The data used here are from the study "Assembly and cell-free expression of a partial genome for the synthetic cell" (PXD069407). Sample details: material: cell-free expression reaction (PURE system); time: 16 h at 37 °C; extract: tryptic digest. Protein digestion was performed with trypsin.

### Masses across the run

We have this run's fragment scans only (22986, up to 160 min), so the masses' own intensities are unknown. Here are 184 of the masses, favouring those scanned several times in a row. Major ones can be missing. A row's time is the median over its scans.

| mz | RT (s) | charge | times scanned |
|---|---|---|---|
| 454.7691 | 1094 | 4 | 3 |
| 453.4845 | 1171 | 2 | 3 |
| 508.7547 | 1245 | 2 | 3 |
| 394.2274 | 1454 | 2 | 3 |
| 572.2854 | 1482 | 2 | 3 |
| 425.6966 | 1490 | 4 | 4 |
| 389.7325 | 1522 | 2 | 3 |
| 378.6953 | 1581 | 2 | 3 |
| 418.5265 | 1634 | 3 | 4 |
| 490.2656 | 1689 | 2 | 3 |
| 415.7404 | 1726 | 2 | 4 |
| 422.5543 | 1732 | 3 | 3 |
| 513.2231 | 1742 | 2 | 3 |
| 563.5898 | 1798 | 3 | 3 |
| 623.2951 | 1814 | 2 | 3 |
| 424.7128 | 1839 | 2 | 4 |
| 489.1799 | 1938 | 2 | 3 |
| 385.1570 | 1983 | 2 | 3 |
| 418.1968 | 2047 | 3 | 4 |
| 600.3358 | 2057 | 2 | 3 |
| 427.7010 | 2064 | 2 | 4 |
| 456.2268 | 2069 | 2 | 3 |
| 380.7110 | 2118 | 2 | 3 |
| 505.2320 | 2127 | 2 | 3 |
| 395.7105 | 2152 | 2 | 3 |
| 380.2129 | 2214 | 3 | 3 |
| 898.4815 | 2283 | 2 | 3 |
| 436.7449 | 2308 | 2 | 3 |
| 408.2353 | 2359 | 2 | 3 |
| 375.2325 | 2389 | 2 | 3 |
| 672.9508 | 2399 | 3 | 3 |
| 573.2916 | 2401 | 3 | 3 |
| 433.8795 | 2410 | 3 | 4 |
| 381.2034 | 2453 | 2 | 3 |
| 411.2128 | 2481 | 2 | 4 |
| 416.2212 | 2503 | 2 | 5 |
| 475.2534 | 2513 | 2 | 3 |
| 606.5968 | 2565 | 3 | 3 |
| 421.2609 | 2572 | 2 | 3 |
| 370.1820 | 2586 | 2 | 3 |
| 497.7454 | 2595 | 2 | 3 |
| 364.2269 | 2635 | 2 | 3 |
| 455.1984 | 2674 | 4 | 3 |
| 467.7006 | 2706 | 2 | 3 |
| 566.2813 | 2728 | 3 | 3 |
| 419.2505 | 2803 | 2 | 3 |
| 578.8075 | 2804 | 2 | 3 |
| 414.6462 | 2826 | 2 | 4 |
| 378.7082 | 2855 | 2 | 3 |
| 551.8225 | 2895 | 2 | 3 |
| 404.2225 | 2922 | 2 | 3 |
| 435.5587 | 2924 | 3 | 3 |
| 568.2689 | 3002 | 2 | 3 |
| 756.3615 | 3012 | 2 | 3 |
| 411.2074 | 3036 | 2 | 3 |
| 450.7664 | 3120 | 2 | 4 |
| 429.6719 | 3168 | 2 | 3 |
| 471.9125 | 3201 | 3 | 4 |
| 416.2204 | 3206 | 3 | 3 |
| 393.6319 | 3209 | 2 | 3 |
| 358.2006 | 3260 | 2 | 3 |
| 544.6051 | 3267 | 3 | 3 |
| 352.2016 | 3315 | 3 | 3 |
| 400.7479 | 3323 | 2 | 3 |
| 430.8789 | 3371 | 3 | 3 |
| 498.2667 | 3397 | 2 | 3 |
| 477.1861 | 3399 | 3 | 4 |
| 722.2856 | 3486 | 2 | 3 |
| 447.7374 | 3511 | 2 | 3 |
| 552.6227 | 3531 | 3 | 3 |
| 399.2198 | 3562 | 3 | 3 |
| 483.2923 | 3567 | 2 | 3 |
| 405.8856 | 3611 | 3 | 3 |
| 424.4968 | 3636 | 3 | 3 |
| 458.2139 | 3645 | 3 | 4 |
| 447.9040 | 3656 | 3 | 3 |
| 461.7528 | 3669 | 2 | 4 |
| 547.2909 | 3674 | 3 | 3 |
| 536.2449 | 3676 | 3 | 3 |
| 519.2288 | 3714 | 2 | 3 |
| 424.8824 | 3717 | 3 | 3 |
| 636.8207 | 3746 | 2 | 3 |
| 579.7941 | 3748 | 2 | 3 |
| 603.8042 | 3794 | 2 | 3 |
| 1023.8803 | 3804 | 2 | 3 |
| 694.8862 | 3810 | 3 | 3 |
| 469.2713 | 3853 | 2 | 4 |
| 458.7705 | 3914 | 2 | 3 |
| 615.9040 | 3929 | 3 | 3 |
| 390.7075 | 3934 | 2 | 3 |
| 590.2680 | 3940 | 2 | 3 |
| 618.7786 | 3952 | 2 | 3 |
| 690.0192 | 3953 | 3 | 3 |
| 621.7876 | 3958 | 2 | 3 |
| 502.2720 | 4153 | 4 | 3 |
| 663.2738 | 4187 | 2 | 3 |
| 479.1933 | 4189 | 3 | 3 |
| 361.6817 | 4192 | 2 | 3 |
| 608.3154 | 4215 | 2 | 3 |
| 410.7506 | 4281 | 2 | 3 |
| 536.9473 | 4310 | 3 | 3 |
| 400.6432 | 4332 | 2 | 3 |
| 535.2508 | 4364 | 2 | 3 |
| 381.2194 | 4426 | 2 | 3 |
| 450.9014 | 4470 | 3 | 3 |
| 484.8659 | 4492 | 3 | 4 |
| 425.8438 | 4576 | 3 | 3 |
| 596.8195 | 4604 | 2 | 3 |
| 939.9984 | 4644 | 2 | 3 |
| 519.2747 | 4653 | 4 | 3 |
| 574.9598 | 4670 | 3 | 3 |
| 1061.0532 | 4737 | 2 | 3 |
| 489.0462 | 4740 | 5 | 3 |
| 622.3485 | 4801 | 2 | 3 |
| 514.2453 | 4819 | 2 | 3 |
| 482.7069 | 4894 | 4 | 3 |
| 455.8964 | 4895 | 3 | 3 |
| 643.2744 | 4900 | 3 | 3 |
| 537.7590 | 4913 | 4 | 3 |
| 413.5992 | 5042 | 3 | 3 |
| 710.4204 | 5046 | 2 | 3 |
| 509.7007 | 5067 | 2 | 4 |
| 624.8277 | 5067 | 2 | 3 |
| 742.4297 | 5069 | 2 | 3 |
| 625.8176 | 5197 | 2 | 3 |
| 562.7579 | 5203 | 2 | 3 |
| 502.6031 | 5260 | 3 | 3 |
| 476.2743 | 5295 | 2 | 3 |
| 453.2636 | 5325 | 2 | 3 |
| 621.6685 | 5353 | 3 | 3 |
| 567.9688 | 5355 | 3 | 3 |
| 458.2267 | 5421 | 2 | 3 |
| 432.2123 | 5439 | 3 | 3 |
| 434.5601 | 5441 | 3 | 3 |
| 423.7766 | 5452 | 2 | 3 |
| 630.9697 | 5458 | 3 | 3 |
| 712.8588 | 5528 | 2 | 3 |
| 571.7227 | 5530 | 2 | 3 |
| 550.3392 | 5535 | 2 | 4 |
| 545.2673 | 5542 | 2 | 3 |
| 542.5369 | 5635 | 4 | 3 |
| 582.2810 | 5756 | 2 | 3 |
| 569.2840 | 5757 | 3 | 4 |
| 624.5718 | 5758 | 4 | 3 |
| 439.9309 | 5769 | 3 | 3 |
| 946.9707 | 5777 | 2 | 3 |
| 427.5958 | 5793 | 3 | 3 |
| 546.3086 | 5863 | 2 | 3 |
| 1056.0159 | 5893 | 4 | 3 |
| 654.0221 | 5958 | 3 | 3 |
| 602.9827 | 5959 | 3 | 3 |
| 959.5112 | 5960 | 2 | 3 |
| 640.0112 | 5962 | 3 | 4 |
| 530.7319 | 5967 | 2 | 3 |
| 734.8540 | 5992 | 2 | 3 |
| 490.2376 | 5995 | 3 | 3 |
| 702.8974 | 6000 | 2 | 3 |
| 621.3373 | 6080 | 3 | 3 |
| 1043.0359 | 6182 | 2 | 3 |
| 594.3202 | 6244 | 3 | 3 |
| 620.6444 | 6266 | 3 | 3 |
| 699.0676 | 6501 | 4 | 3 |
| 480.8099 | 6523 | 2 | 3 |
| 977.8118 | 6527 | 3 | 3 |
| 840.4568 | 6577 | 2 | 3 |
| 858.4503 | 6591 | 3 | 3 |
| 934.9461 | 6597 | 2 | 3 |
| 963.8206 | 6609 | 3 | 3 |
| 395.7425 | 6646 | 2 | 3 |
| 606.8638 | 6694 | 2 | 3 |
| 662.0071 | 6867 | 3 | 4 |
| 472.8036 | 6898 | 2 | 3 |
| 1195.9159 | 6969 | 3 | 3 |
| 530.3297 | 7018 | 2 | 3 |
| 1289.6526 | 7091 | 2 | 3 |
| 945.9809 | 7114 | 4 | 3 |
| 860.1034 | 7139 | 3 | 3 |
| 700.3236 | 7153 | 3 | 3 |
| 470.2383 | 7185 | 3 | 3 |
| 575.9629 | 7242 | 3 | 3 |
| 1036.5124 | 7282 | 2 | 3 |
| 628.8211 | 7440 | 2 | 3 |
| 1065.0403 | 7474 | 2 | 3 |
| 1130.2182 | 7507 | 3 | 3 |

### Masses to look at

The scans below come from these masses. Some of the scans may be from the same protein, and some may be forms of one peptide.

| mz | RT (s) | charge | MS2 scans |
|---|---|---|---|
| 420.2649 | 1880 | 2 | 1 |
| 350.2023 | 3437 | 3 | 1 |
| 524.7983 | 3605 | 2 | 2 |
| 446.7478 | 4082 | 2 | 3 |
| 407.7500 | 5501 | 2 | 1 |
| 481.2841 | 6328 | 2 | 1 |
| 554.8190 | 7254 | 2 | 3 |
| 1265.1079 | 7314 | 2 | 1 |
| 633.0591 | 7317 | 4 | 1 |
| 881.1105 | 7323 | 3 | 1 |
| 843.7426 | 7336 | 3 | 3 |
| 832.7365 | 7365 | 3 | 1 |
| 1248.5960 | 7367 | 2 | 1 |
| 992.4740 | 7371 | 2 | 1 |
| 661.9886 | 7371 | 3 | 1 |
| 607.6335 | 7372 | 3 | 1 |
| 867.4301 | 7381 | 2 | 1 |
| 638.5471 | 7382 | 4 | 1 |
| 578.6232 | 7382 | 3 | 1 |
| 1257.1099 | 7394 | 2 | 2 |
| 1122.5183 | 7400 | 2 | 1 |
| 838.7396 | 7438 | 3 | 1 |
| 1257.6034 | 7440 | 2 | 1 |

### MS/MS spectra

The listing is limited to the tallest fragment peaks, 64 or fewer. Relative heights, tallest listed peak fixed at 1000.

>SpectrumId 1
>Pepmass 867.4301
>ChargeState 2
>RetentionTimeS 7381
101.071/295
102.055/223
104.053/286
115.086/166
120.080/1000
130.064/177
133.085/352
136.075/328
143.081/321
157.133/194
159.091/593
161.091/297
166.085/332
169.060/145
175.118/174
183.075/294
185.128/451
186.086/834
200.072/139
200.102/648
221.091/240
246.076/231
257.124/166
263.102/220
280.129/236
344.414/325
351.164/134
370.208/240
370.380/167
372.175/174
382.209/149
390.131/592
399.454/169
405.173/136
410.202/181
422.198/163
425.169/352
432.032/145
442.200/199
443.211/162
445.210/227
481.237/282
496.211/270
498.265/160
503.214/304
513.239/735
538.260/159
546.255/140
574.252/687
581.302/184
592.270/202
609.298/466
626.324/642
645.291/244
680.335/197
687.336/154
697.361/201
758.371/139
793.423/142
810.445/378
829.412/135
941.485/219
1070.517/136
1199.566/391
Explained peaks: 120.080 [imm(F)], 186.086 [int. NA], 513.239 [b5], 200.102 [b2], 626.324 [b6], 390.131 [int. MEE], 609.298 [b6-NH3], 185.128 [int. AI], 1199.566 [b11], 810.445 [b8], 425.169 [b4-NH3], 166.085 [y1], 143.081 [int. AA], 503.214 [int. LMEE], 101.071 [imm(Q)], 183.075 [b2-NH3], 104.053 [imm(M)], 496.211 [b5-NH3], 370.208 [int. NAIA], 280.129 [y2], 445.210 [int. ALME], 102.055 [imm(E)], 263.102 [y2-NH3], 941.485 [b9], 697.361 [b7], 442.200 [b4], 680.335 [b7-NH3], 157.133 [int. AI-CO], 372.175 [int. EEI], 257.124 [int. QQ], 115.086 [int. AA-CO], 422.198 [y4], 443.211 [int. EEIA], 793.423 [b8-NH3], 405.173 [y4-NH3], 1070.517 [b10], 351.164 [y3]
Match: AQQNAIALMEEIAANF
Certainty: secure

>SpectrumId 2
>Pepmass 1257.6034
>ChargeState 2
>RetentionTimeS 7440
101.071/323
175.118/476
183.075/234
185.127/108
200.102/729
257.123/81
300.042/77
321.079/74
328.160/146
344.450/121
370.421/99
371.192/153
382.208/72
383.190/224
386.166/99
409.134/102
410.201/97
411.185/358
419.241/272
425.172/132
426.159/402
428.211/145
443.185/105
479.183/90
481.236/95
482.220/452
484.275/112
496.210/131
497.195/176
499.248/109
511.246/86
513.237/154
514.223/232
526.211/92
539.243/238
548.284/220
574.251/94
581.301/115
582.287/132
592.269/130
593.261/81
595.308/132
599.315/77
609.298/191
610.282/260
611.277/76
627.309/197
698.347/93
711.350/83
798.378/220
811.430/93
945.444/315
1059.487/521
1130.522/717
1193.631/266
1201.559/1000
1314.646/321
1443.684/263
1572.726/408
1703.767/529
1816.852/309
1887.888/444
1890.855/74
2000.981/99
Explained peaks: 1201.559 [y10], 200.102 [b2], 1130.522 [y9], 1703.767 [y14], 1059.487 [y8], 175.118 [y1], 1887.888 [y16], 1572.726 [y13], 426.159 [b4-NH3], 101.071 [imm(Q)], 1314.646 [y11], 945.444 [y7], 1816.852 [y15], 419.241 [y3], 1443.684 [y12], 610.282 [b6-NH3], 183.075 [b2-NH3], 514.223 [b5], 548.284 [y4], 798.378 [y6], 627.309 [b6], 609.298 [b6-H2O], 497.195 [b5-NH3], 371.192 [int. N(deam)AIA], 328.160 [b3], 428.211 [int. QN(deam)AI], 425.172 [b4-H2O], 496.210 [b5-H2O], 185.127 [int. AI], 443.185 [b4], 2000.981 [y17], 811.430 [b8], 698.347 [b7], 711.350 [y5], 257.123 [int. QQ], 599.315 [a6]
Match: AQQN(deam)AIALMEEIAANFSYEMIR
Certainty: secure

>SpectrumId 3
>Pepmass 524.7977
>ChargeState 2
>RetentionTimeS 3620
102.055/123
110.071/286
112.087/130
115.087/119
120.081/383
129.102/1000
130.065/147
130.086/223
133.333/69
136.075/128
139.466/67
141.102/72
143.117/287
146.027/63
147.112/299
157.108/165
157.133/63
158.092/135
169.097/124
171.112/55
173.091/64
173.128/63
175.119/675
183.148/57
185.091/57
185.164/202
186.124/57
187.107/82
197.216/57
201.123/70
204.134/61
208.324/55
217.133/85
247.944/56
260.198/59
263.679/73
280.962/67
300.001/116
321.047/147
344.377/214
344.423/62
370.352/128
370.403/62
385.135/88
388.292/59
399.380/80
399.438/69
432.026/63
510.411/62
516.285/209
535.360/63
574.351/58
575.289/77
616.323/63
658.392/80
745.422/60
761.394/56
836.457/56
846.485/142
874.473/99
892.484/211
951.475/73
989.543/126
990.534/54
Explained peaks: 175.119 [y1], 120.081 [imm(F)], 892.484 [y8], 516.285 [parent-NH3(2+)], 157.108 [y1-H2O], 846.485 [a8], 158.092 [y1-NH3], 112.087 [imm(R-NH3)], 874.473 [b8], 658.392 [y6], 575.289 [b5], 745.422 [y7], 761.394 [b7]
Match: RFSPSVSLR
Certainty: secure

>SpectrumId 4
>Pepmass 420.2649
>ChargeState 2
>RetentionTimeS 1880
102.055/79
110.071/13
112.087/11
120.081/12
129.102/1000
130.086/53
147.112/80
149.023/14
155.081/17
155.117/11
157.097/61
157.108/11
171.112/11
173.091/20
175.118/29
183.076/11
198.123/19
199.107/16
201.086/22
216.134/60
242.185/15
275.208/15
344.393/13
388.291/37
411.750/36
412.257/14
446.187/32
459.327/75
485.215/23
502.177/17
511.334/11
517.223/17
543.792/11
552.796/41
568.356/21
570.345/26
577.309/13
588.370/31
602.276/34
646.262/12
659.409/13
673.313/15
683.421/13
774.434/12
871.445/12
Explained peaks: 411.750 [parent-NH3(2+)], 175.118 [y1], 570.345 [y6], 568.356 [b6], 198.123 [b4-NH3(2+)], 683.421 [y7], 511.334 [b5], 157.108 [y1-H2O], 112.087 [imm(R-NH3)]
Match: RLAAVGPR
Certainty: probable

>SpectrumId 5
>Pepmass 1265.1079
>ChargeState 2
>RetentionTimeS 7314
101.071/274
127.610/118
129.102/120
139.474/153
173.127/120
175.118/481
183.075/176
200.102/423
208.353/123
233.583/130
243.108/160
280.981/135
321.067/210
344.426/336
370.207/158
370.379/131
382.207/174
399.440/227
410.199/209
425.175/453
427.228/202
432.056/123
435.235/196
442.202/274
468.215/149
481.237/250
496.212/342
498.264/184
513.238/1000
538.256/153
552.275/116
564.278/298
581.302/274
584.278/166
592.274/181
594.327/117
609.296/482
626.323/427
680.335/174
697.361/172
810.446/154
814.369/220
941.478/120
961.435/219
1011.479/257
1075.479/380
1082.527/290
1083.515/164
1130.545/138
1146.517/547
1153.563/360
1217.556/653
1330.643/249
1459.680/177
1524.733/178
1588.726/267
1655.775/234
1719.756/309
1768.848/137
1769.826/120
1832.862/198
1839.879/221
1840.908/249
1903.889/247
Compared with scan 1, the neutral mass is about 795.36 Da heavier. The peaks in common include that scan's b2, b4, b5, b6, b7, b8 and b9. Moved by the same mass: that scan's y1 to 961.435 (y7 here), y2 to 1075.479 (y8 here), y3 to 1146.517 (y9 here), y4 to 1217.556 (y10 here).
Explained peaks: 513.238 [b5], 1217.556 [y10], 1146.517 [y9], 609.296 [b6-NH3], 175.118 [y1], 425.175 [b4-NH3], 626.323 [b6], 200.102 [b2], 1075.479 [y8], 1153.563 [y10-CH4SO], 496.212 [b5-NH3], 1719.756 [y14], 564.278 [y4], 1082.527 [y9-CH4SO], 101.071 [imm(Q)], 442.202 [b4], 1588.726 [y13], 1011.479 [y8-CH4SO], 1330.643 [y11], 1903.889 [y16], 1655.775 [y14-CH4SO], 1839.879 [y16-CH4SO], 814.369 [y6], 961.435 [y7], 427.228 [int. QNAI], 1832.862 [y15], 435.235 [y3], 1524.733 [y13-CH4SO], 1459.680 [y12], 183.075 [b2-NH3], 680.335 [b7-NH3], 697.361 [b7], 243.108 [int. QN], 370.207 [int. NAIA], 810.446 [b8], 1768.848 [y15-CH4SO], 941.478 [b9]
Match: AQQNAIALMEEIAANFSYEM(ox)IR
Certainty: secure

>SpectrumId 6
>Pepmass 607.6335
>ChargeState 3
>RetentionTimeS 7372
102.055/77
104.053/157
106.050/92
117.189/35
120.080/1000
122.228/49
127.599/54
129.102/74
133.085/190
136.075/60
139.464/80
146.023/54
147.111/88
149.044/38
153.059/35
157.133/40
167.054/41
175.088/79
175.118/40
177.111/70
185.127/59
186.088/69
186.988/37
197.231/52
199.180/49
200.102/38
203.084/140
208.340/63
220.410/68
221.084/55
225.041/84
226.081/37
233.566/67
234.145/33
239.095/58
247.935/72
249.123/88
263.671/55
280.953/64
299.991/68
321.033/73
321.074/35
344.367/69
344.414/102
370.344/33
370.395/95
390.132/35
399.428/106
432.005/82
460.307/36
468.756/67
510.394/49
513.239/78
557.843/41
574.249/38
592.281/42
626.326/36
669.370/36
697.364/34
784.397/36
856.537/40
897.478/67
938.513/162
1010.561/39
Explained peaks: 120.080 [imm(F)], 104.053 [imm(M)], 106.050 [y1], 513.239 [b5], 102.055 [imm(E)], 200.102 [b2], 626.326 [b6], 669.370 [a7], 390.132 [int. MEE], 697.364 [b7]
Match: AQQNAIALMEEIAANFS
Certainty: uncertain

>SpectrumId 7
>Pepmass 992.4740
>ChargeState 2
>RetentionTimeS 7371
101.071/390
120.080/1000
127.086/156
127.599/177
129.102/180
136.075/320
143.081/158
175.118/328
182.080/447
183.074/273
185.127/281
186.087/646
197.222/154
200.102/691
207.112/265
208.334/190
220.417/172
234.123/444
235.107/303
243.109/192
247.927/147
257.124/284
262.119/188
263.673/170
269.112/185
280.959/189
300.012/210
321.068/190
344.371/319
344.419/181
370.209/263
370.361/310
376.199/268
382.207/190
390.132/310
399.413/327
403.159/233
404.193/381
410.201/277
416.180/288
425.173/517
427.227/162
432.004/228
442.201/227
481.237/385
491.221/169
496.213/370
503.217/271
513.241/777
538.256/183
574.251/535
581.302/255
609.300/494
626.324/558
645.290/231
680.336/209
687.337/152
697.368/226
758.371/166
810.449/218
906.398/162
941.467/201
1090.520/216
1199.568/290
Against scan 1, this peptide measures about 250.09 Da heavier. The peaks in common include that scan's b2, b4, b5, b6, b7, b8 and b11. Shifted by that mass: scan 1's y1 to 416.180 (y3 here).
Explained peaks: 120.080 [imm(F)], 513.241 [b5], 200.102 [b2], 626.324 [b6], 425.173 [b4-NH3], 609.300 [b6-NH3], 182.080 [y1], 101.071 [imm(Q)], 404.193 [int. AANF], 496.213 [b5-NH3], 136.075 [imm(Y)], 390.132 [int. MEE], 1199.568 [b11], 416.180 [y3], 257.124 [int. AAN], 183.074 [b2-NH3], 503.217 [int. LMEE], 370.209 [int. NAIA], 442.201 [b4], 697.368 [b7], 810.449 [b8], 680.336 [b7-NH3], 269.112 [y2], 427.227 [int. QNAI]
Match: AQQNAIALMEEIAANFSY
Certainty: secure

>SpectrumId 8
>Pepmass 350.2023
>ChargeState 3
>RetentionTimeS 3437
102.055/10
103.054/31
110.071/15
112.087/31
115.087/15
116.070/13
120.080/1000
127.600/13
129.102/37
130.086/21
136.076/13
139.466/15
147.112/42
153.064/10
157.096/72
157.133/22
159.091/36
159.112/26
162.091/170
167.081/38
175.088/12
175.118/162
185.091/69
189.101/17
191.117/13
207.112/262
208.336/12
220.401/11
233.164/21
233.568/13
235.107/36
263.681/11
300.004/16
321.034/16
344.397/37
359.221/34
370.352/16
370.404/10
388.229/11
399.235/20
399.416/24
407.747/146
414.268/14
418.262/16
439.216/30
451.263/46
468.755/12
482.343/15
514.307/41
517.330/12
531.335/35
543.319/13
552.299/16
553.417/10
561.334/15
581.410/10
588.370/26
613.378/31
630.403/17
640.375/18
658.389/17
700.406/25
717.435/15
Explained peaks: 120.080 [imm(F)], 207.112 [a2], 175.118 [y1], 407.747 [y7(2+)], 157.096 [int. SP-CO], 185.091 [int. SP], 451.263 [y8(2+)], 514.307 [y4-NH3], 167.081 [int. SP-H2O], 235.107 [b2], 531.335 [y4], 359.221 [y6(2+)], 112.087 [imm(R-NH3)], 613.378 [y5-NH3], 700.406 [y6-NH3], 399.235 [y7-NH3(2+)], 640.375 [int. PSVSLR], 630.403 [y5], 717.435 [y6]
Match: FSPSVSLRR
Certainty: secure

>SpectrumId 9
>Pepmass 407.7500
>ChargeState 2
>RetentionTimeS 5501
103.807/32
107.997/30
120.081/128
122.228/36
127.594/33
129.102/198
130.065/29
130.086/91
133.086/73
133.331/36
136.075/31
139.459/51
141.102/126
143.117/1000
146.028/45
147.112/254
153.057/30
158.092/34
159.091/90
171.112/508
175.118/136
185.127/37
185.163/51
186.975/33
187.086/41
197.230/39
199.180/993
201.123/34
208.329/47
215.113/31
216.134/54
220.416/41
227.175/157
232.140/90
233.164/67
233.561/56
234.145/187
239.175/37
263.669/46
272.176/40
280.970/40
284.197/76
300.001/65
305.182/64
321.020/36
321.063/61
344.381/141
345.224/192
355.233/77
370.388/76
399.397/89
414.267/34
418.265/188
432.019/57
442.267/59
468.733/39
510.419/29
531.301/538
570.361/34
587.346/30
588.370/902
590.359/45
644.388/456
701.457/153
Explained peaks: 143.117 [a2], 531.301 [y4], 171.112 [b2], 644.388 [y5], 345.224 [y3], 175.118 [y1], 232.140 [y2], 159.091 [imm(W)], 284.197 [b3], 158.092 [y1-NH3], 215.113 [y2-NH3]
Match: AVLWLGR
Certainty: secure

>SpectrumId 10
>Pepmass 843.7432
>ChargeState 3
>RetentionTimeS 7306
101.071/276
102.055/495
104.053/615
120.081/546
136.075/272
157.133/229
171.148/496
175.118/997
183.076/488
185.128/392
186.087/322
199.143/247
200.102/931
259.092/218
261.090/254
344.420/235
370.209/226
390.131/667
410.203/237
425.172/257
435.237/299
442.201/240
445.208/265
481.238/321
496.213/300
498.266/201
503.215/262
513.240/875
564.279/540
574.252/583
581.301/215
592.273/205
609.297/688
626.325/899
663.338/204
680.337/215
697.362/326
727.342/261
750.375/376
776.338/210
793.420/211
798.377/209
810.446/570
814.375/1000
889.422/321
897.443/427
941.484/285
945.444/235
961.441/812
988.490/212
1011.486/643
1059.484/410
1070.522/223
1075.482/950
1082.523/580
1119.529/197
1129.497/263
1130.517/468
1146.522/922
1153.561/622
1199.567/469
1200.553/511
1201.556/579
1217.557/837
Same neutral mass as scan 5, in a different charge state and at about the same time. Shared peaks include that scan's y1, y3, y4, y6, y7, y8, y9 and y10.
Explained peaks: 814.375 [y6], 175.118 [y1], 1075.482 [y8], 200.102 [b2], 1146.522 [y9], 626.325 [b6], 513.240 [b5], 1217.557 [y10], 961.441 [y7], 609.297 [b6-NH3], 390.131 [int. MEE], 1011.486 [y8-CH4SO], 1153.561 [y10-CH4SO], 104.053 [imm(M)], 1082.523 [y9-CH4SO], 810.446 [b8], 120.081 [imm(F)], 564.279 [y4], 102.055 [imm(E)], 183.076 [b2-NH3], 1199.567 [b11], 897.443 [y7-CH4SO], 185.128 [int. AI], 750.375 [y6-CH4SO], 697.362 [b7], 186.087 [int. NA], 496.213 [b5-NH3], 435.237 [y3], 941.484 [b9], 101.071 [imm(Q)], 136.075 [imm(Y)], 445.208 [int. ALME], 1129.497 [y9-NH3], 503.215 [int. LMEE], 727.342 [y5], 425.172 [b4-NH3], 261.090 [int. ME], 442.201 [b4], 157.133 [int. AI-CO], 370.209 [int. NAIA], 1070.522 [b10], 259.092 [int. EE], 680.337 [b7-NH3], 793.420 [b8-NH3]
Match: AQQNAIALMEEIAANFSYEM(ox)IR
Certainty: secure

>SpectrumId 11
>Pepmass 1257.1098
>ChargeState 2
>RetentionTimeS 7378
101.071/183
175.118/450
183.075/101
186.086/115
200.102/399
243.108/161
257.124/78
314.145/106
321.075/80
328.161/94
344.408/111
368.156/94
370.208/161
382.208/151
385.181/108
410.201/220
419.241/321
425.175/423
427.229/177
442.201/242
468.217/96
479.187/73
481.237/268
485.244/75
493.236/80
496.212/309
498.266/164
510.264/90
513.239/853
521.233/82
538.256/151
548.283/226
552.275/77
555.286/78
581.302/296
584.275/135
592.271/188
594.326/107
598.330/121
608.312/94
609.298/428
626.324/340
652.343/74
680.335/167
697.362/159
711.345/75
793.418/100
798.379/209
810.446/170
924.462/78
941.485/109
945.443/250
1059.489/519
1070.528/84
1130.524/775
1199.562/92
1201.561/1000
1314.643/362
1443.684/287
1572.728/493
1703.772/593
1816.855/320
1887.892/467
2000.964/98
Relative to scan 2, this peptide measures about 0.99 Da lighter. The peaks in common include scan 2's y10, y11, y12, y13, y14, y15, y16 and y17. Moved by the same mass: scan 2's b4 to 442.201, b5 to 513.239, b6 to 626.324, b7 to 697.362, b8 to 810.446.
Explained peaks: 1201.561 [y10], 513.239 [b5], 1130.524 [y9], 1703.772 [y14], 1059.489 [y8], 1572.728 [y13], 1887.892 [y16], 175.118 [y1], 609.298 [b6-NH3], 425.175 [b4-NH3], 200.102 [b2], 1314.643 [y11], 626.324 [b6], 419.241 [y3], 1816.855 [y15], 496.212 [b5-NH3], 1443.684 [y12], 945.443 [y7], 442.201 [b4], 548.283 [y4], 798.379 [y6], 101.071 [imm(Q)], 427.229 [int. QNAI], 810.446 [b8], 680.335 [b7-NH3], 243.108 [int. QN], 370.208 [int. NAIA], 697.362 [b7], 598.330 [a6], 186.086 [int. NA], 941.485 [b9], 314.145 [int. QNA], 183.075 [b2-NH3], 793.418 [b8-NH3], 2000.964 [y17], 608.312 [b6-H2O], 328.161 [b3], 1199.562 [b11], 1070.528 [b10], 924.462 [b9-NH3], 257.124 [int. QQ], 485.244 [a5], 711.345 [y5]
Match: AQQNAIALMEEIAANFSYEMIR
Certainty: secure

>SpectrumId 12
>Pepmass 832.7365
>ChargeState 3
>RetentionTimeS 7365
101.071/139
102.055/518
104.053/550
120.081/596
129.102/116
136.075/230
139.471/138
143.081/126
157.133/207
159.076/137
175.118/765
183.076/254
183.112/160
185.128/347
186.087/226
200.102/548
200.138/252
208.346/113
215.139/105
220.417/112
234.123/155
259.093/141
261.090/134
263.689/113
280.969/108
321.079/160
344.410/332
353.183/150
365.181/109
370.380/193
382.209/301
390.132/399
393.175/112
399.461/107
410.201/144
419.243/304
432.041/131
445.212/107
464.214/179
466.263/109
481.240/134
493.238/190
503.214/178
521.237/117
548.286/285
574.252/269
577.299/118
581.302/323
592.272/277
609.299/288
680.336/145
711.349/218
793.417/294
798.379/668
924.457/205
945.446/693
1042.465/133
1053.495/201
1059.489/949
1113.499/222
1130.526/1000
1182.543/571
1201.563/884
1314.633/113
Compared with scan 11, this peptide measures about 17.02 Da lighter. The peaks in common include scan 11's y3, y4, y5, y6, y7, y8, y9 and y10. Shifted by that mass: scan 11's b6 to 609.299, b7 to 680.336, b8 to 793.417, b9 to 924.457, b10 to 1053.495.
Explained peaks: 1130.526 [y9], 1059.489 [y8], 1201.563 [y10], 175.118 [y1], 945.446 [y7], 798.379 [y6], 120.081 [imm(F)], 1182.543 [b11], 104.053 [imm(M)], 200.102 [b2], 102.055 [imm(E)], 390.132 [int. MEE], 185.128 [int. AI], 581.302 [a6], 419.243 [y3], 793.417 [b8], 609.299 [b6], 548.286 [y4], 592.272 [b6-NH3], 183.076 [b2-NH3], 136.075 [imm(Y)], 186.087 [int. AN], 1113.499 [y9-NH3], 711.349 [y5], 157.133 [int. AI-CO], 924.457 [b9], 1053.495 [b10], 503.214 [int. LMEE], 353.183 [int. N(-nh3)AIA], 680.336 [b7], 410.201 [int. QN(-nh3)AI], 259.093 [int. EE], 101.071 [imm(Q)], 261.090 [int. ME], 1042.465 [y8-NH3], 143.081 [int. AA], 445.212 [int. ALME]
Match: AQQN(-nh3)AIALMEEIAANFSYEMIR
Certainty: favoured
Other contenders: AQQ(-nh3)NAIALMEEIAANFSYEMIR - outside chance

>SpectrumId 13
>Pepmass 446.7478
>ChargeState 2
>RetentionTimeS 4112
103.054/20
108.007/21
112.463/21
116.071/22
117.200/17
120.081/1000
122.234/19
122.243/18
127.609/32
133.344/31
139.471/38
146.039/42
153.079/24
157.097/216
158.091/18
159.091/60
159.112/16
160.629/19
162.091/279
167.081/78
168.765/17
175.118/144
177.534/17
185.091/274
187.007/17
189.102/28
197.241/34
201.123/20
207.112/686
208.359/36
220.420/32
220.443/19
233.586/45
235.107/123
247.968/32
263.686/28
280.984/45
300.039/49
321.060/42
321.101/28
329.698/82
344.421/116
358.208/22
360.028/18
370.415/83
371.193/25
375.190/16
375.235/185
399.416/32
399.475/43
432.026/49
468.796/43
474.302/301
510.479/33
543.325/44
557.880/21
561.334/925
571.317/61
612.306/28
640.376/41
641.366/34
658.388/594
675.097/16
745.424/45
Relative to scan 3, this peptide measures about 156.10 Da lighter. Recurring here: scan 3's y1, y6 and y7.
Explained peaks: 120.081 [imm(F)], 561.334 [y5], 207.112 [a2], 658.388 [y6], 474.302 [y4], 185.091 [int. SP], 157.097 [int. SP-CO], 375.235 [y3], 175.118 [y1], 235.107 [b2], 329.698 [y6(2+)], 167.081 [int. SP-H2O], 745.424 [y7], 543.325 [y5-H2O], 640.376 [y6-H2O], 641.366 [y6-NH3], 371.193 [int. SPSV], 358.208 [y3-NH3], 201.123 [int. SL], 158.091 [y1-NH3]
Match: FSPSVSLR
Certainty: secure

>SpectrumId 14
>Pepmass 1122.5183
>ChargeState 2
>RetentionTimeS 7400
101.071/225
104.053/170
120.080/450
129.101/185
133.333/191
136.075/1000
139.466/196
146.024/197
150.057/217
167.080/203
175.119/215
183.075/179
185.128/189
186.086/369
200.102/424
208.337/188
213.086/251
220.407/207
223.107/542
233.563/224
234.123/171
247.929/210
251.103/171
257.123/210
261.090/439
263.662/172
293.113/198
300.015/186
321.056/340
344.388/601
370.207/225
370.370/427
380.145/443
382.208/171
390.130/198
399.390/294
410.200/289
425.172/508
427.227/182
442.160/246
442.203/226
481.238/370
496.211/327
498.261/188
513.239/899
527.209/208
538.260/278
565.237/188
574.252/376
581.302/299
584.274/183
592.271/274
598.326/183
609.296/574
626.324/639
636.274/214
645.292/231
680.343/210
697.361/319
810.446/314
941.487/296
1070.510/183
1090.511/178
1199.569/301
Compared with scan 7, this peptide measures about 260.09 Da heavier. The peaks in common include that scan's b2, b4, b5, b6, b7, b8 and b11. Shifted by that mass: scan 7's y1 to 442.160 (y3 here).
Explained peaks: 136.075 [imm(Y)], 513.239 [b5], 626.324 [b6], 609.296 [b6-NH3], 223.107 [int. SY-CO], 425.172 [b4-NH3], 120.080 [imm(F)], 380.145 [int. SYE], 261.090 [y2-H2O], 200.102 [b2], 186.086 [int. NA], 496.211 [b5-NH3], 697.361 [b7], 810.446 [b8], 1199.569 [b11], 941.487 [b9], 442.160 [y3], 442.203 [b4], 370.207 [int. NAIA], 101.071 [imm(Q)], 150.057 [y1], 257.123 [int. QQ], 527.209 [int. FSYE], 390.130 [int. MEE], 293.113 [int. YE], 185.128 [int. AI], 598.326 [a6], 427.227 [int. QNAI], 183.075 [b2-NH3], 251.103 [int. SY], 104.053 [imm(M)]
Match: AQQNAIALMEEIAANFSYEM
Certainty: secure

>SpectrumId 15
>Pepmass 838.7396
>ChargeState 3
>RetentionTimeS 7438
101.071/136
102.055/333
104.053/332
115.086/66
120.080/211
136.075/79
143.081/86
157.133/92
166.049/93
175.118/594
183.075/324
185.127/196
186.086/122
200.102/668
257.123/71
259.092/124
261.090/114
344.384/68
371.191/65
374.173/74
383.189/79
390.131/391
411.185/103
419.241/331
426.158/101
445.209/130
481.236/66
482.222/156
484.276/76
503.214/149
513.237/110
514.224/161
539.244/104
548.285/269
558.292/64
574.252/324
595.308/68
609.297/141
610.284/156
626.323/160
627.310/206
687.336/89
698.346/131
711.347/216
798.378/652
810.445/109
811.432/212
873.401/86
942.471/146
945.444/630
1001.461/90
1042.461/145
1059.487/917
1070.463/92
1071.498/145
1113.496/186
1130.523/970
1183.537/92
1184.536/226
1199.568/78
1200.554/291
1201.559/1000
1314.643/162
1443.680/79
The same neutral mass as scan 2, in a different charge state and at about the same time. Shared peaks include scan 2's y5, y6, y7, y8, y9, y10, y11 and y12.
Explained peaks: 1201.559 [y10], 1130.523 [y9], 1059.487 [y8], 200.102 [b2], 798.378 [y6], 945.444 [y7], 175.118 [y1], 390.131 [int. MEE], 102.055 [imm(E)], 104.053 [imm(M)], 419.241 [y3], 183.075 [b2-NH3], 1200.554 [b11], 548.285 [y4], 1184.536 [y10-NH3], 711.347 [y5], 811.432 [b8], 120.080 [imm(F)], 627.310 [b6], 185.127 [int. AI], 1113.496 [y9-NH3], 1314.643 [y11], 514.224 [b5], 610.284 [b6-NH3], 503.214 [int. LMEE], 942.471 [b9], 1042.461 [y8-NH3], 1071.498 [b10], 609.297 [b6-H2O], 101.071 [imm(Q)], 698.346 [b7], 445.209 [int. ALME], 259.092 [int. EE], 186.086 [int. AN], 261.090 [int. ME], 426.158 [b4-NH3], 1183.537 [b11-NH3], 157.133 [int. AI-CO], 143.081 [int. AA], 136.075 [imm(Y)], 1443.680 [y12], 374.173 [int. LME], 257.123 [int. QQ], 115.086 [int. AA-CO], 371.191 [int. N(deam)AIA]
Match: AQQN(deam)AIALMEEIAANFSYEMIR
Certainty: probable
Other contenders: AQQ(deam)NAIALMEEIAANFSYEMIR - outside chance

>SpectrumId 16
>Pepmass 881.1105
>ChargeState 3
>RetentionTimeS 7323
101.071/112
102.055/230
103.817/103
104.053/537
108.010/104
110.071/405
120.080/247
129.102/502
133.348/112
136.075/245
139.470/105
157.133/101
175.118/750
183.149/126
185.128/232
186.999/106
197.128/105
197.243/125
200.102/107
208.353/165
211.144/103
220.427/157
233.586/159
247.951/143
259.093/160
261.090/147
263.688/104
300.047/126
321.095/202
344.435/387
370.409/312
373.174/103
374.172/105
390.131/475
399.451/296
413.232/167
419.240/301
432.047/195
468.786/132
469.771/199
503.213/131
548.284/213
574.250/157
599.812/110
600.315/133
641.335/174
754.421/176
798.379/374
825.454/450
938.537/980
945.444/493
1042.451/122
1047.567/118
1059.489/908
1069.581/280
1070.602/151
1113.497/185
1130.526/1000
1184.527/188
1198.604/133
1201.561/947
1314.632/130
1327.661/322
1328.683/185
Against scan 11, the neutral mass is about 128.10 Da heavier. Recurring here: that scan's y3, y4, y6, y7, y8, y9, y10 and y11. Moved by the same mass: scan 11's b5 to 641.335 (b6 here), b6 to 754.421 (b7 here), b7 to 825.454 (b8 here), b8 to 938.537 (b9 here), b9 to 1069.581 (b10 here).
Explained peaks: 1130.526 [y9], 938.537 [b9], 1201.561 [y10], 1059.489 [y8], 175.118 [y1], 104.053 [imm(M)], 945.444 [y7], 390.131 [int. MEE], 825.454 [b8], 798.379 [y6], 1327.661 [b12], 419.240 [y3], 1069.581 [b10], 120.080 [imm(F)], 136.075 [imm(Y)], 185.128 [int. AI], 102.055 [imm(E)], 548.284 [y4], 469.771 [b9(2+)], 1184.527 [y10-NH3], 1113.497 [y9-NH3], 754.421 [b7], 641.335 [b6], 413.232 [b8(2+)], 259.093 [int. EE], 261.090 [int. ME], 600.315 [b11(2+) M+1], 503.213 [int. LMEE], 1314.632 [y11], 1042.451 [y8-NH3], 101.071 [imm(Q)], 599.812 [b11(2+)], 200.102 [int. AQ], 374.172 [int. LME], 157.133 [int. AI-CO]
Match: KAQQNAIALMEEIAANFSYEMIR
Certainty: secure

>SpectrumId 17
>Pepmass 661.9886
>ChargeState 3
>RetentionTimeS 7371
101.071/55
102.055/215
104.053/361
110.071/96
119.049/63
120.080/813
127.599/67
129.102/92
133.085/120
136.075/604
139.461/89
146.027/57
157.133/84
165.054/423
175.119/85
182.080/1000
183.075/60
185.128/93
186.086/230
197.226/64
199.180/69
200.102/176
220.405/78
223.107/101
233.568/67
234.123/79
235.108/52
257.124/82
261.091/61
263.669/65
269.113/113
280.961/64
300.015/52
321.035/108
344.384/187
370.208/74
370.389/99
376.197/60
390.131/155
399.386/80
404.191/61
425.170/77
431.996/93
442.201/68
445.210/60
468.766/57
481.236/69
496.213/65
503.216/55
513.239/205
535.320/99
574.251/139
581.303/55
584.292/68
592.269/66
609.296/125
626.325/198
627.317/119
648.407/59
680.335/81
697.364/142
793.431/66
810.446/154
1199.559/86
The same neutral mass as scan 7, in a different charge state and at about the same time. The peaks in common include that scan's b4, b5, b6, b7, b8, b11, y1 and y2.
Explained peaks: 182.080 [y1], 120.080 [imm(F)], 136.075 [imm(Y)], 104.053 [imm(M)], 186.086 [int. NA], 102.055 [imm(E)], 513.239 [b5], 626.325 [b6], 200.102 [b2], 390.131 [int. MEE], 810.446 [b8], 697.364 [b7], 609.296 [b6-NH3], 269.113 [y2], 185.128 [int. AI], 1199.559 [b11], 157.133 [int. AI-CO], 257.124 [int. QQ], 680.335 [b7-NH3], 425.170 [b4-NH3], 370.208 [int. NAIA], 442.201 [b4], 793.431 [b8-NH3], 496.213 [b5-NH3], 261.091 [int. ME], 404.191 [int. AANF], 183.075 [b2-NH3], 445.210 [int. ALME], 101.071 [imm(Q)], 503.216 [int. LMEE], 235.108 [int. FS]
Match: AQQNAIALMEEIAANFSY
Certainty: secure

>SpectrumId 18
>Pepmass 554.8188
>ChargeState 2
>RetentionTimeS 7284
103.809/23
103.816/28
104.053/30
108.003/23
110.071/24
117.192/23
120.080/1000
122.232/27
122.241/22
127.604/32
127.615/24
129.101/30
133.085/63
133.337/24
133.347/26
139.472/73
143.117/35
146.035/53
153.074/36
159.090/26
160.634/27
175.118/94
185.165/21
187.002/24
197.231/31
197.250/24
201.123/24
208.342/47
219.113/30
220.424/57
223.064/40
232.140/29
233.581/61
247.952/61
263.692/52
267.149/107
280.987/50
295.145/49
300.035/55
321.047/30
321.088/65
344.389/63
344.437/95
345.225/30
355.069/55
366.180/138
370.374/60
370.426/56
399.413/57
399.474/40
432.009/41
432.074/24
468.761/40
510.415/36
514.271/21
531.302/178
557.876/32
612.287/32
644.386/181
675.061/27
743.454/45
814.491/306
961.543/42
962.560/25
Against scan 9, the neutral mass is about 294.14 Da heavier. Shared peaks include scan 9's y1, y2, y3, y4 and y5.
Explained peaks: 120.080 [imm(F)], 814.491 [y7], 644.386 [y5], 531.302 [y4], 366.180 [b3], 267.149 [a2], 175.118 [y1], 295.145 [b2], 743.454 [y6], 219.113 [int. FA], 345.225 [y3], 232.140 [y2], 159.090 [imm(W)], 514.271 [y4-NH3]
Match: FFAVLWLGR
Certainty: secure

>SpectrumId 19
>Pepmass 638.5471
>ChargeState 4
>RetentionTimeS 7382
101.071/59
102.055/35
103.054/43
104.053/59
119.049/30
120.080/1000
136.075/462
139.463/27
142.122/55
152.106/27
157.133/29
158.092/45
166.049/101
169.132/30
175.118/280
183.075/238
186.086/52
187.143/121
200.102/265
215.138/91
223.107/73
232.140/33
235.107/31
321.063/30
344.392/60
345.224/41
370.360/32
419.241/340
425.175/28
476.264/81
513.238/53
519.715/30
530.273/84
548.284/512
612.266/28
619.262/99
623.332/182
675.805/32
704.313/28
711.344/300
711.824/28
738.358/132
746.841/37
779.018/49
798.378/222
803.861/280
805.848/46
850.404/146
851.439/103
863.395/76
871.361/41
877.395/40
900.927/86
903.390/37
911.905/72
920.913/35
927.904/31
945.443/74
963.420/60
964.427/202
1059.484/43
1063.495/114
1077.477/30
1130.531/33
Relative to scan 11, the neutral mass is about 37.95 Da heavier. Shared peaks include that scan's y1, y3, y4, y5, y6, y7, y8 and y9.
Explained peaks: 120.080 [imm(F)], 548.284 [y4], 136.075 [imm(Y)], 419.241 [y3], 711.344 [y5], 175.118 [y1], 200.102 [b2], 183.075 [b2-NH3], 798.378 [y6], 530.273 [y4-H2O], 945.443 [y7], 963.420 [y16(2+)], 101.071 [imm(Q)], 104.053 [imm(M)], 513.238 [b5], 186.086 [int. NA], 805.848 [y13(2+)], 158.092 [y1-NH3], 1059.484 [y8], 871.361 [y14(2+)], 102.055 [imm(E)], 1130.531 [y9], 235.107 [int. FS], 927.904 [y15(2+)], 425.175 [b4-NH3]
Match: AQQNAIALMEEIAANFSYEMIR with a calcium ion in place of two protons (+37.947 Da); the site is not settled
Certainty: probable

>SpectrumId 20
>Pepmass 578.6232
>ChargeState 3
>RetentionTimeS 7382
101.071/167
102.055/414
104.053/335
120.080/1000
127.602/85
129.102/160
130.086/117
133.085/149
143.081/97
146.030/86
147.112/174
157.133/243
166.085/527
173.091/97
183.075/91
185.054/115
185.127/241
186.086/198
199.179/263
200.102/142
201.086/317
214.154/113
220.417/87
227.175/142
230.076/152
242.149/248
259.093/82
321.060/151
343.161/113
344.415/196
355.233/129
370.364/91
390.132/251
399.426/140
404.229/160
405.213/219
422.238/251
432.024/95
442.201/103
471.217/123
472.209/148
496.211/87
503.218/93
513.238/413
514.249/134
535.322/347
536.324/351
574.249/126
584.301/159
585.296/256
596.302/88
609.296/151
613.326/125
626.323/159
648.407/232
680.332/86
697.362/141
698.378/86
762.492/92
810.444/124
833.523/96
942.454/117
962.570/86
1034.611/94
The same neutral mass as scan 1, in a different charge state and at about the same time. Shared peaks include scan 1's b2, b4, b5, b6, b7, b8 and y1.
Explained peaks: 120.080 [imm(F)], 166.085 [y1], 102.055 [imm(E)], 513.238 [b5], 104.053 [imm(M)], 390.132 [int. MEE], 101.071 [imm(Q)], 626.323 [b6], 609.296 [b6-NH3], 200.102 [b2], 697.362 [b7], 810.444 [b8], 442.201 [b4], 503.218 [int. LMEE], 183.075 [b2-NH3], 496.211 [b5-NH3], 680.332 [b7-NH3]
Match: AQQNAIALMEEIAANF
Certainty: probable

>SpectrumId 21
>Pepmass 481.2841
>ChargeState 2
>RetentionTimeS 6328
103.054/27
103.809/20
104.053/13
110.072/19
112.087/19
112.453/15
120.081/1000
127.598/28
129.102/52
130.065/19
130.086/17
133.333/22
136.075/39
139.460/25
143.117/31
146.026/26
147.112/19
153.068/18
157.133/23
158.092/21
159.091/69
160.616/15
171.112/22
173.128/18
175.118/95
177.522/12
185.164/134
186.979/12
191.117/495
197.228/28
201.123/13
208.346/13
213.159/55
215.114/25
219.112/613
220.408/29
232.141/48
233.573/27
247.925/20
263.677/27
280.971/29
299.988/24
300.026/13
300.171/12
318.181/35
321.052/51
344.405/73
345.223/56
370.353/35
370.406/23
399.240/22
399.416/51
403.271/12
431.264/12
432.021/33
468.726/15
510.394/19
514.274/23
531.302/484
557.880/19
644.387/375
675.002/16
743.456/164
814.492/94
Compared with scan 9, this peptide measures about 147.07 Da heavier. Shared peaks include that scan's y1, y2, y3, y4 and y5. Moved by the same mass: that scan's b2 to 318.181 (b3 here), b3 to 431.264 (b4 here).
Explained peaks: 120.081 [imm(F)], 219.112 [b2], 191.117 [a2], 531.302 [y4], 644.387 [y5], 743.456 [y6], 185.164 [int. VL-CO], 175.118 [y1], 814.492 [y7], 159.091 [imm(W)], 345.223 [y3], 213.159 [int. VL], 232.141 [y2], 318.181 [b3], 143.117 [int. AV-CO], 215.114 [y2-NH3], 514.274 [y4-NH3], 171.112 [int. AV], 399.240 [y7-NH3(2+)], 158.092 [y1-NH3], 112.087 [imm(R-NH3)], 403.271 [a4], 300.171 [b3-H2O], 431.264 [b4]
Match: FAVLWLGR
Certainty: secure

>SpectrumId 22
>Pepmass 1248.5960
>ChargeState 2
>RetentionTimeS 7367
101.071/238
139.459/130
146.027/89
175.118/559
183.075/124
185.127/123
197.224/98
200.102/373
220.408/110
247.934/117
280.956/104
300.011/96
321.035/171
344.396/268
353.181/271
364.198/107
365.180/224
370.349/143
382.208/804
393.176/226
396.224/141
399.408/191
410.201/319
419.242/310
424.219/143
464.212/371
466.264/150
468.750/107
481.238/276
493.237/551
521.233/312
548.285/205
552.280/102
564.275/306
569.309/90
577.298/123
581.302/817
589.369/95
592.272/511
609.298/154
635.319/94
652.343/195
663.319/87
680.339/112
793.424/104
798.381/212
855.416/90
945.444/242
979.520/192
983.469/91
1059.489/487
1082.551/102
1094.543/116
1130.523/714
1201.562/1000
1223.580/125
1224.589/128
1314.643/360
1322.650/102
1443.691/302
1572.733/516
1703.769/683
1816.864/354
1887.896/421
Relative to scan 11, the neutral mass is about 17.03 Da lighter. Shared peaks include that scan's y9, y10, y11, y12, y13, y14, y15 and y16. Moved by the same mass: that scan's b6 to 609.298, b7 to 680.339, b8 to 793.424.
Explained peaks: 1201.562 [y10], 581.302 [a6], 1130.523 [y9], 1703.769 [y14], 175.118 [y1], 1572.733 [y13], 592.272 [b6-NH3], 1059.489 [y8], 1887.896 [y16], 200.102 [b2], 1314.643 [y11], 1816.864 [y15], 410.201 [int. QN(-nh3)AI], 419.242 [y3], 1443.691 [y12], 353.181 [int. N(-nh3)AIA], 945.444 [y7], 101.071 [imm(Q)], 798.381 [y6], 548.285 [y4], 652.343 [a7], 609.298 [b6], 183.075 [b2-NH3], 185.127 [int. AI], 680.339 [b7], 793.424 [b8]
Match: AQQN(-nh3)AIALMEEIAANFSYEMIR
Certainty: favoured
Other contenders: AQQ(-nh3)NAIALMEEIAANFSYEMIR - outside chance

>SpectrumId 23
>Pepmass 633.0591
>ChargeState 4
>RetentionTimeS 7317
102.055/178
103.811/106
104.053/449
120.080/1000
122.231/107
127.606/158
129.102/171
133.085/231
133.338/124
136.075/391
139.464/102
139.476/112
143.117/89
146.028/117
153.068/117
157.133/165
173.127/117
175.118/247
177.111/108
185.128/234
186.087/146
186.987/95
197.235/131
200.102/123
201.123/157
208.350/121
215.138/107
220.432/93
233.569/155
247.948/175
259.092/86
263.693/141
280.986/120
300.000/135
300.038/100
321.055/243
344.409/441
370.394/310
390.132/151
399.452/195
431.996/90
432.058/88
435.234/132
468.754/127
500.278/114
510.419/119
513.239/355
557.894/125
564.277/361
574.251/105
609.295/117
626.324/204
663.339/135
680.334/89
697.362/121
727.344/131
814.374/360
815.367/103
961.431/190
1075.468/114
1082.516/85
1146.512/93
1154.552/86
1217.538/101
The same neutral mass as scan 10, in a different charge state and at about the same time. Shared peaks include that scan's y3, y4, y5, y6, y7, y8, y9 and y10.
Explained peaks: 120.080 [imm(F)], 104.053 [imm(M)], 136.075 [imm(Y)], 564.277 [y4], 814.374 [y6], 513.239 [b5], 175.118 [y1], 185.128 [int. AI], 626.324 [b6], 961.431 [y7], 102.055 [imm(E)], 157.133 [int. AI-CO], 390.132 [int. MEE], 186.087 [int. NA], 663.339 [y5-CH4SO], 435.234 [y3], 727.344 [y5], 200.102 [b2], 697.362 [b7], 609.295 [y10(2+)], 1075.468 [y8], 500.278 [y4-CH4SO], 1217.538 [y10], 1146.512 [y9], 680.334 [b7-NH3], 259.092 [int. EE], 1082.516 [y9-CH4SO]
Match: AQQNAIALMEEIAANFSYEM(ox)IR
Certainty: secure

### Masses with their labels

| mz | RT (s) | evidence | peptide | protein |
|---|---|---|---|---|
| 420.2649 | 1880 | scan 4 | RLAAVGPR | plsB |
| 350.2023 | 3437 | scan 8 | FSPSVSLRR | plsB |
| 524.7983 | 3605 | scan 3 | RFSPSVSLR | plsB |
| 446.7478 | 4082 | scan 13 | FSPSVSLR | plsB |
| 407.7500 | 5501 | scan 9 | AVLWLGR | plsB |
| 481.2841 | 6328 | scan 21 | FAVLWLGR | plsB |
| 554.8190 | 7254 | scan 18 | FFAVLWLGR | plsB |
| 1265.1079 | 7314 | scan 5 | AQQNAIALMEEIAANFSYEM(ox)IR | plsB |
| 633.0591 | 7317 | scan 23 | AQQNAIALMEEIAANFSYEM(ox)IR | plsB |
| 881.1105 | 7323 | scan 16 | KAQQNAIALMEEIAANFSYEMIR | plsB |
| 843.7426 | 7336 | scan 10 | AQQNAIALMEEIAANFSYEM(ox)IR | plsB |
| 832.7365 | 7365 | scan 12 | AQQN(-nh3)AIALMEEIAANFSYEMIR (uncertain) | plsB, if the peptide is right |
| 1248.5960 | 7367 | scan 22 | AQQN(-nh3)AIALMEEIAANFSYEMIR (uncertain) | plsB, if the peptide is right |
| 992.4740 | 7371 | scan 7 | AQQNAIALMEEIAANFSY | plsB |
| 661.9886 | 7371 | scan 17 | AQQNAIALMEEIAANFSY | plsB |
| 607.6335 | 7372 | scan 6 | AQQNAIALMEEIAANFS (only a guess) | plsB, if the peptide is right |
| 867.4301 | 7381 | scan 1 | AQQNAIALMEEIAANF | plsB |
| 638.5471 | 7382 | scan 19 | AQQNAIALMEEIAANFSYEMIR with a calcium ion in place of two protons (+37.947 Da) (unlocalised) | plsB |
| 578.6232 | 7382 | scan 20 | AQQNAIALMEEIAANF | plsB |
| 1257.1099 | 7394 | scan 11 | AQQNAIALMEEIAANFSYEMIR | plsB |
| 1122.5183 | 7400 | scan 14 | AQQNAIALMEEIAANFSYEM | plsB |
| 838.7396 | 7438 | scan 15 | AQQN(deam)AIALMEEIAANFSYEMIR (site uncertain) | plsB |
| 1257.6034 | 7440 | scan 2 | AQQN(deam)AIALMEEIAANFSYEMIR | plsB |

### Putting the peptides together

- Scans 1, 2, 3, 4, 5, 7, 8, 9, 10, 11, 13, 14, 15, 16, 17, 18, 19, 20, 21 and 23: 12 peptides of Glycerol-3-phosphate acyltransferase (plsB, P0A7A7, Escherichia coli). These scans cover residues 153-161, 166-175, 202-209 and 243-265 of its 807 residues. Scans 6, 12 and 22 may belong here too.